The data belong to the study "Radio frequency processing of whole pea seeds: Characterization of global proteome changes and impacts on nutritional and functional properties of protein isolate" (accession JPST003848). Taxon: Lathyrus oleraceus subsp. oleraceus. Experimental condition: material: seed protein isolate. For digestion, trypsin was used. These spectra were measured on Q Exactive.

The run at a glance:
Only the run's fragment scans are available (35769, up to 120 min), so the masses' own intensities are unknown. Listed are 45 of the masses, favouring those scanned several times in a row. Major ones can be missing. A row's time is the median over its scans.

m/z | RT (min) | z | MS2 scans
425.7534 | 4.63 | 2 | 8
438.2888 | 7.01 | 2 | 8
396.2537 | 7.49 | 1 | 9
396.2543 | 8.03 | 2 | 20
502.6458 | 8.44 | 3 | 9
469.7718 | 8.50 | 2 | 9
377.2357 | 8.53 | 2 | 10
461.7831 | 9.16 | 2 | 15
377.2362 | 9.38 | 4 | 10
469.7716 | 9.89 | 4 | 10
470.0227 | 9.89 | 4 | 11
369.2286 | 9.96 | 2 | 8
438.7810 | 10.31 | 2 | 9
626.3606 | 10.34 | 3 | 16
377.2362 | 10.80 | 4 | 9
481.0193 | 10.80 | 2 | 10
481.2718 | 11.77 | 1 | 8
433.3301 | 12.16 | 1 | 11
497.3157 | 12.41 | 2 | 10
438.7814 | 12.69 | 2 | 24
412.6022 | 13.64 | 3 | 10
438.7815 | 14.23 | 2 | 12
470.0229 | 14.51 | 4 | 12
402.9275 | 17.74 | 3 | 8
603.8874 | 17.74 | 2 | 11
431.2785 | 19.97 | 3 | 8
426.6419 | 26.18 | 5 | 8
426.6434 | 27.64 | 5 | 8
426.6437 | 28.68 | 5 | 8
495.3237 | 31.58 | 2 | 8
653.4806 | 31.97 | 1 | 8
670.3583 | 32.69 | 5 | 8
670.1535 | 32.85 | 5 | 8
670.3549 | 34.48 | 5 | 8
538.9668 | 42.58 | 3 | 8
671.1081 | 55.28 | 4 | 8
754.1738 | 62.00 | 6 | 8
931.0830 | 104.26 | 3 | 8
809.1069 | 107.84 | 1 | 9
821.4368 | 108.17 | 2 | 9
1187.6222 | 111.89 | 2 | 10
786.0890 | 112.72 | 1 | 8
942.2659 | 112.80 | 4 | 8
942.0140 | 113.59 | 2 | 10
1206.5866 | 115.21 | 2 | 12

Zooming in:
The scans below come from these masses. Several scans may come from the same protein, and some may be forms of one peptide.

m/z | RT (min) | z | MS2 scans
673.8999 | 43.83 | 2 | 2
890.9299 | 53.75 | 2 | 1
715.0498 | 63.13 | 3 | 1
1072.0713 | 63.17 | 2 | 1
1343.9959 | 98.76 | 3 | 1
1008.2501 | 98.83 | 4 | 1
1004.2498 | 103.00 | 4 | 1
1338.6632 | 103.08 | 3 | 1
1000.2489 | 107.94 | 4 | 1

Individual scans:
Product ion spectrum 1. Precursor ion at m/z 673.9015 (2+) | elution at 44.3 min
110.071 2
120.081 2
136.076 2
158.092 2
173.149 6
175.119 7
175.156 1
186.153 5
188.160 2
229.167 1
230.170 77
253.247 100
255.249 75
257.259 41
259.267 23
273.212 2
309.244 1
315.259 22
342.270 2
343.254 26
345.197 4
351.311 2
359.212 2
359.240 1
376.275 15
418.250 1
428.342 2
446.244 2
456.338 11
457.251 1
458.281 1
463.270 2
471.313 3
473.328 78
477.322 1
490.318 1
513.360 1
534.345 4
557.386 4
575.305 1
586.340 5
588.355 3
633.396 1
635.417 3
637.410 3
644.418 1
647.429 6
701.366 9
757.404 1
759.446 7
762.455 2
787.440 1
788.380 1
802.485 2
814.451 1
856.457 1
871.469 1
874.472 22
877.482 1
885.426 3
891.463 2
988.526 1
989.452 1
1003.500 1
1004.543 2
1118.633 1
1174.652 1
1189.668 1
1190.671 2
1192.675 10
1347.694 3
Candidate sequences:
1. [+229.1629]-ILTSDDPK[+229.1629] (99%)
Peak labels:
| m/z | ion |
|---|---|
| 230.170 | whole tag |
| 315.259 | a1 |
| 343.254 | b1 |
| 376.275 | y1 |
| 428.342 | a2 |
| 456.338 | b2 |
| 473.328 | y2 |
| 557.386 | b3 |
| 588.355 | y3 |
| 644.418 | b4 |
| 759.446 | b5 |
| 856.457 | b6-H2O |
| 874.472 | b6 |
| 891.463 | y6 |
| 1004.543 | y7 |

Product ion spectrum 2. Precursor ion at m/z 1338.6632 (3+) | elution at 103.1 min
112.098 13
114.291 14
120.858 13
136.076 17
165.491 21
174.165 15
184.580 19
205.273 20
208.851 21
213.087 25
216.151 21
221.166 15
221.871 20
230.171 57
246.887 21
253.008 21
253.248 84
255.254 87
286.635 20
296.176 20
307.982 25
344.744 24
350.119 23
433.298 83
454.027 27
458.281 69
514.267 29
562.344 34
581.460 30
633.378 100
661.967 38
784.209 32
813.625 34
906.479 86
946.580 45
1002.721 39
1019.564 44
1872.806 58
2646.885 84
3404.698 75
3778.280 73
Candidate sequences:
1. [+229.1629]-LDYGVELQDTVM[+15.9949]MGADYYQTESEIASLLAEGK[+229.1629] (35%)
2. [+229.1629]-LDYGVELQDTVMM[+15.9949]GADYYQTESEIASLLAEGK[+229.1629] (25%)
3. none of these (40%)
The fragments leave the site open.
Peak labels (first sequence):
| m/z | ion |
|---|---|
| 136.076 | imm(Y) |
| 230.171 | whole tag |
| 433.298 | y2 |
| 458.281 | b2 |
| 562.344 | y3 |
| 633.378 | y4 |
| 906.479 | b6 |
| 946.580 | y7 |
| 1019.564 | b7 |

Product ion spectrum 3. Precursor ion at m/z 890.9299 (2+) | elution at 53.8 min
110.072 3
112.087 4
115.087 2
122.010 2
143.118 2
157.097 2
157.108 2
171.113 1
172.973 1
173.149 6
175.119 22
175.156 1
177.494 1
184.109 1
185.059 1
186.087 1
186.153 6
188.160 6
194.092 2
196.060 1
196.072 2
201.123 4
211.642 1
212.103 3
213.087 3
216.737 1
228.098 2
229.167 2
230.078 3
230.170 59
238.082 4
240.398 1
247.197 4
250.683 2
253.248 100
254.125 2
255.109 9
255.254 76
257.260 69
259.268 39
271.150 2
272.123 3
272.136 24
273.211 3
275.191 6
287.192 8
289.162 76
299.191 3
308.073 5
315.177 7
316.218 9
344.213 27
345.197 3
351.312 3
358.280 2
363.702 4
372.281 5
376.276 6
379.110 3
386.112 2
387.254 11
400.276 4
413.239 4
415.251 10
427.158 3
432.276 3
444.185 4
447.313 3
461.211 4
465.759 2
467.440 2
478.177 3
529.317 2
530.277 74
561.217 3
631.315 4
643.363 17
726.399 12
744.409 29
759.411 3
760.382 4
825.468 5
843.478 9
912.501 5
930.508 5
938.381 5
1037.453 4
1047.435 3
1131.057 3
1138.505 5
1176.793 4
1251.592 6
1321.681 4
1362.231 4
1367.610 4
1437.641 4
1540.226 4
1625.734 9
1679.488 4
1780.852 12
Candidate sequences:
1. [+229.1629]-NADITVSC[+45.9877]AAVGDNR (90%)
Peak labels:
| m/z | ion |
|---|---|
| 112.087 | imm(R-NH3) |
| 157.108 | y1-H2O |
| 175.119 | y1 |
| 230.170 | whole tag |
| 271.150 | y2-H2O |
| 272.123 | internal VGD |
| 272.136 | y2-NH3 |
| 289.162 | y2 |
| 308.073 | internal SC[+45.9877]A |
| 316.218 | a1 |
| 344.213 | b1 |
| 379.110 | internal SC[+45.9877]AA |
| 387.254 | a2 |
| 415.251 | b2 |
| 444.185 | y4-NH3 |
| 461.211 | y4 |
| 530.277 | b3 |
| 631.315 | y6 |
| 643.363 | b4 |
| 726.399 | b5-H2O |
| 744.409 | b5 |
| 825.468 | b6-H2O |
| 843.478 | b6 |
| 912.501 | b7-H2O |
| 930.508 | b7 |
| 938.381 | y9 |
| 1037.453 | y10 |
| 1138.505 | y11 |
| 1251.592 | y12 |
| 1437.641 | y14 |
| 1780.852 | parent |

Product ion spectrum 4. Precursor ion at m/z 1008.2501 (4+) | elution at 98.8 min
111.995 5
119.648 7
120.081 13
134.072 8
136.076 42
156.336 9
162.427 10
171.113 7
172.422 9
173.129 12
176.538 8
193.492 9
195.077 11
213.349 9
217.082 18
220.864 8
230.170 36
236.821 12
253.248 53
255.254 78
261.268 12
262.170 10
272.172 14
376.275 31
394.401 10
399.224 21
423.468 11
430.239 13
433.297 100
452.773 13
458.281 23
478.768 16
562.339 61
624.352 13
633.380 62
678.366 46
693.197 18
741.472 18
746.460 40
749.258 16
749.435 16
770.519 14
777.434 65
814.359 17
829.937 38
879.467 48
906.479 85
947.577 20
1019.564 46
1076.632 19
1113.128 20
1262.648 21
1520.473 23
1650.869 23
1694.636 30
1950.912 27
Candidate sequences:
1. [+229.1629]-LDYGVELQDTVM[+15.9949]M[+15.9949]GADYYQTESEIASLLAEGK[+229.1629] (90%)
Peak labels:
| m/z | ion |
|---|---|
| 136.076 | imm(Y) |
| 217.082 | internal DT |
| 230.170 | whole tag |
| 376.275 | y1 |
| 399.224 | internal GVEL |
| 433.297 | y2 |
| 458.281 | b2 |
| 562.339 | y3 |
| 633.380 | y4 |
| 678.366 | b4 |
| 746.460 | y5 |
| 749.435 | a5 |
| 777.434 | b5 |
| 906.479 | b6 |
| 1019.564 | b7 |
| 1262.648 | b9 |

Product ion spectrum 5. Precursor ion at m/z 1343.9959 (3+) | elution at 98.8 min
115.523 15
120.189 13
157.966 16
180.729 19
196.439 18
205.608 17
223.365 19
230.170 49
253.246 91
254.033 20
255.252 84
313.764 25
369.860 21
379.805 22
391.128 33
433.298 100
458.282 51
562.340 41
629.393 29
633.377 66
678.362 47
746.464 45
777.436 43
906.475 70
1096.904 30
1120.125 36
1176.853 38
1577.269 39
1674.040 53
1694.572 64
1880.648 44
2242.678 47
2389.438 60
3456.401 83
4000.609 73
Same neutral mass as scan 4, in a different charge state and at about the same time. Shared peaks include that scan's b2, b4, b5, b6, y2, y3, y4 and y5.
Candidate sequences:
1. [+229.1629]-LDYGVELQDTVM[+15.9949]M[+15.9949]GADYYQTESEIASLLAEGK[+229.1629] (90%)
Peak labels:
| m/z | ion |
|---|---|
| 230.170 | whole tag |
| 391.128 | internal M[+15.9949]GAD |
| 433.298 | y2 |
| 458.282 | b2 |
| 562.340 | y3 |
| 633.377 | y4 |
| 678.362 | b4 |
| 746.464 | y5 |
| 777.436 | b5 |
| 906.475 | b6 |

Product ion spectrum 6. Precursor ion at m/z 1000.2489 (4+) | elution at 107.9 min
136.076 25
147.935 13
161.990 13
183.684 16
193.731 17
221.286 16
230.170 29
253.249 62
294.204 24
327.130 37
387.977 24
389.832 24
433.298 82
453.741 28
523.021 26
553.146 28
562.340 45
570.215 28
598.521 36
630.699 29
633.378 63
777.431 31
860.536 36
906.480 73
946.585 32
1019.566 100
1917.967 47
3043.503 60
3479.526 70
Against scan 5, this peptide measures about 32.00 Da lighter. Shared peaks include that scan's b5, b6, y2, y3 and y4.
Candidate sequences:
1. [+229.1629]-LDYGVELQDTVMMGADYYQTESEIASLLAEGK[+229.1629] (60%)
2. none of these (40%)
Peak labels:
| m/z | ion |
|---|---|
| 136.076 | imm(Y) |
| 230.170 | whole tag |
| 433.298 | y2 |
| 562.340 | y3 |
| 633.378 | y4 |
| 777.431 | b5 |
| 906.480 | b6 |
| 946.585 | y7 |
| 1019.566 | b7 |

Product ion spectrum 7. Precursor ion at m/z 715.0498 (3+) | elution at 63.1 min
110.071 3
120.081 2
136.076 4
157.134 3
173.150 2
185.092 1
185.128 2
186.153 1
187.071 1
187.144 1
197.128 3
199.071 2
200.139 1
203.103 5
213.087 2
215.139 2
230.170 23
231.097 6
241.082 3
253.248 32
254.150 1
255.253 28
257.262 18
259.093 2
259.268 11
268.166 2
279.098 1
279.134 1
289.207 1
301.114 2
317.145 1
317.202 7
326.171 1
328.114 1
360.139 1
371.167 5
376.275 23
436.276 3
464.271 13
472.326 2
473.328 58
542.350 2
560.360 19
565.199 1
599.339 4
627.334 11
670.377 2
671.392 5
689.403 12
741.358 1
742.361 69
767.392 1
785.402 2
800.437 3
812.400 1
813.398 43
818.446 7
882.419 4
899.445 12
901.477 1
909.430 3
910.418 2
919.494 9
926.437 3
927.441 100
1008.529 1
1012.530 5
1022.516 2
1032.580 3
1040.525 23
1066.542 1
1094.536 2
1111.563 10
Candidate sequences:
1. [+229.1629]-SFYDANLALTEESPK[+229.1629] (99%)
Peak labels:
| m/z | ion |
|---|---|
| 120.081 | imm(F) |
| 136.076 | imm(Y) |
| 157.134 | internal LA-CO |
| 185.092 | internal SP |
| 185.128 | internal LA |
| 187.071 | internal DA |
| 187.144 | internal LT-CO |
| 197.128 | internal LT-H2O |
| 203.103 | internal TE-CO |
| 213.087 | internal TE-H2O |
| 215.139 | internal LT |
| 230.170 | whole tag |
| 231.097 | internal TE |
| 241.082 | internal EE-H2O |
| 259.093 | internal EE |
| 279.098 | internal YD |
| 289.207 | a1 |
| 301.114 | internal DAN |
| 317.202 | b1 |
| 360.139 | internal TEE |
| 376.275 | y1 |
| 436.276 | a2 |
| 464.271 | b2 |
| 473.328 | y2 |
| 542.350 | y3-H2O |
| 560.360 | y3 |
| 599.339 | a3 |
| 627.334 | b3 |
| 671.392 | y4-H2O |
| 689.403 | y4 |
| 742.361 | b4 |
| 785.402 | a5 |
| 800.437 | y5-H2O |
| 813.398 | b5 |
| 818.446 | y5 |
| 899.445 | a6 |
| 901.477 | y6-H2O |
| 909.430 | b6-H2O |
| 910.418 | b6-NH3 |
| 919.494 | y6 |
| 927.441 | b6 |
| 1012.530 | a7 |
| 1022.516 | b7-H2O |
| 1032.580 | y7 |
| 1040.525 | b7 |
| 1094.536 | b8-NH3 |
| 1111.563 | b8 |

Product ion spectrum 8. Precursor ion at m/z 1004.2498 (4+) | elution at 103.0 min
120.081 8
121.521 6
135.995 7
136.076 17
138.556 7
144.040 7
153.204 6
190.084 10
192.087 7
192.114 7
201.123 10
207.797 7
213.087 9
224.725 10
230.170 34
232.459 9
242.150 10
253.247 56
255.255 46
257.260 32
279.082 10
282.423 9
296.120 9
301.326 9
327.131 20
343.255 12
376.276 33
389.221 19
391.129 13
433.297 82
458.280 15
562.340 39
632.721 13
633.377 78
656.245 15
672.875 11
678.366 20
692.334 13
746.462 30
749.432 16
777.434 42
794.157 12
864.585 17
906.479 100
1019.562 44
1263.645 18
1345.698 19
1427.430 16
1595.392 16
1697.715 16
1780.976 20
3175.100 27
Candidate sequences:
1. [+229.1629]-LDYGVELQDTVMM[+15.9949]GADYYQTESEIASLLAEGK[+229.1629] (45%)
2. [+229.1629]-LDYGVELQDTVM[+15.9949]MGADYYQTESEIASLLAEGK[+229.1629] (45%)
The fragments leave the site open.
Peak labels (first sequence):
| m/z | ion |
|---|---|
| 136.076 | imm(Y) |
| 201.123 | internal TV |
| 230.170 | whole tag |
| 242.150 | internal LQ |
| 279.082 | internal MM[+15.9949] |
| 343.255 | b1 |
| 376.276 | y1 |
| 391.129 | internal M[+15.9949]GAD |
| 433.297 | y2 |
| 458.280 | b2 |
| 562.340 | y3 |
| 633.377 | y4 |
| 678.366 | b4 |
| 746.462 | y5 |
| 777.434 | b5 |
| 906.479 | b6 |
| 1019.562 | b7 |

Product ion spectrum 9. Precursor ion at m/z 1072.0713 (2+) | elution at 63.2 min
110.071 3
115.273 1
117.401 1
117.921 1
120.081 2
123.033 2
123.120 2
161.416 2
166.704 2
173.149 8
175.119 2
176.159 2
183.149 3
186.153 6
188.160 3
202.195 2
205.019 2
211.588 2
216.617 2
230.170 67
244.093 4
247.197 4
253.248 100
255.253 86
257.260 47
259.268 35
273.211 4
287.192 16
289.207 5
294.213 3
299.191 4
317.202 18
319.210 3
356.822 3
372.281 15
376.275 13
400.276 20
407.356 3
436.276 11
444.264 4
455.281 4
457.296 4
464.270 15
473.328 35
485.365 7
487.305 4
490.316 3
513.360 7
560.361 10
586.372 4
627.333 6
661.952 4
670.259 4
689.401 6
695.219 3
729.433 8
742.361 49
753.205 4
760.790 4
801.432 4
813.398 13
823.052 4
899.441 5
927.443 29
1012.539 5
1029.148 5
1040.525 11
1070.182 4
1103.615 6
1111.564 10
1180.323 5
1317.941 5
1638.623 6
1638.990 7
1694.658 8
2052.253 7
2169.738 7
The same neutral mass as scan 7, at another charge and at about the same time. Shared peaks include that scan's b5, b6, b7, b8, y1, y2, y3 and y4.
Candidate sequences:
1. [+229.1629]-SFYDANLALTEESPK[+229.1629] (99%)
Peak labels:
| m/z | ion |
|---|---|
| 120.081 | imm(F) |
| 230.170 | whole tag |
| 289.207 | a1 |
| 317.202 | b1 |
| 376.275 | y1 |
| 436.276 | a2 |
| 464.270 | b2 |
| 473.328 | y2 |
| 560.361 | y3 |
| 627.333 | b3 |
| 689.401 | y4 |
| 742.361 | b4 |
| 813.398 | b5 |
| 899.441 | a6 |
| 927.443 | b6 |
| 1040.525 | b7 |
| 1103.615 | y8 |
| 1111.564 | b8 |

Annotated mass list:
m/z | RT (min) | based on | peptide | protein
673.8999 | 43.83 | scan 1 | [+229.1629]-ILTSDDPK[+229.1629] | agpl
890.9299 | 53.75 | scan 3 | [+229.1629]-NADITVSC[+45.9877]AAVGDNR | agpl
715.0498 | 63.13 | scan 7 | [+229.1629]-SFYDANLALTEESPK[+229.1629] | agpl
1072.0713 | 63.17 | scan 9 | [+229.1629]-SFYDANLALTEESPK[+229.1629] | agpl
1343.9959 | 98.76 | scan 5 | [+229.1629]-LDYGVELQDTVM[+15.9949]M[+15.9949]GADYYQTESEIASLLAEGK[+229.1629] | agpl
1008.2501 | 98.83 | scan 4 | [+229.1629]-LDYGVELQDTVM[+15.9949]M[+15.9949]GADYYQTESEIASLLAEGK[+229.1629] | agpl
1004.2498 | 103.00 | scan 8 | [+229.1629]-LDYGVELQDTVMM[+15.9949]GADYYQTESEIASLLAEGK[+229.1629] (site uncertain) | agpl
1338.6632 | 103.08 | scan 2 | [+229.1629]-LDYGVELQDTVM[+15.9949]MGADYYQTESEIASLLAEGK[+229.1629] (only a guess) | agpl, if the peptide is right
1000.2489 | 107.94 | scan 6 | [+229.1629]-LDYGVELQDTVMMGADYYQTESEIASLLAEGK[+229.1629] (uncertain) | agpl, if the peptide is right

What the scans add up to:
- Scans 1, 3, 4, 5, 7, 8 and 9: 4 peptides of Glucose-1-phosphate adenylyltransferase (agpl, A0A1Z2TIV8). These scans cover residues 51-58, 221-235, 343-357 and 411-442 of its 507 residues. Scans 2 and 6 may belong here too.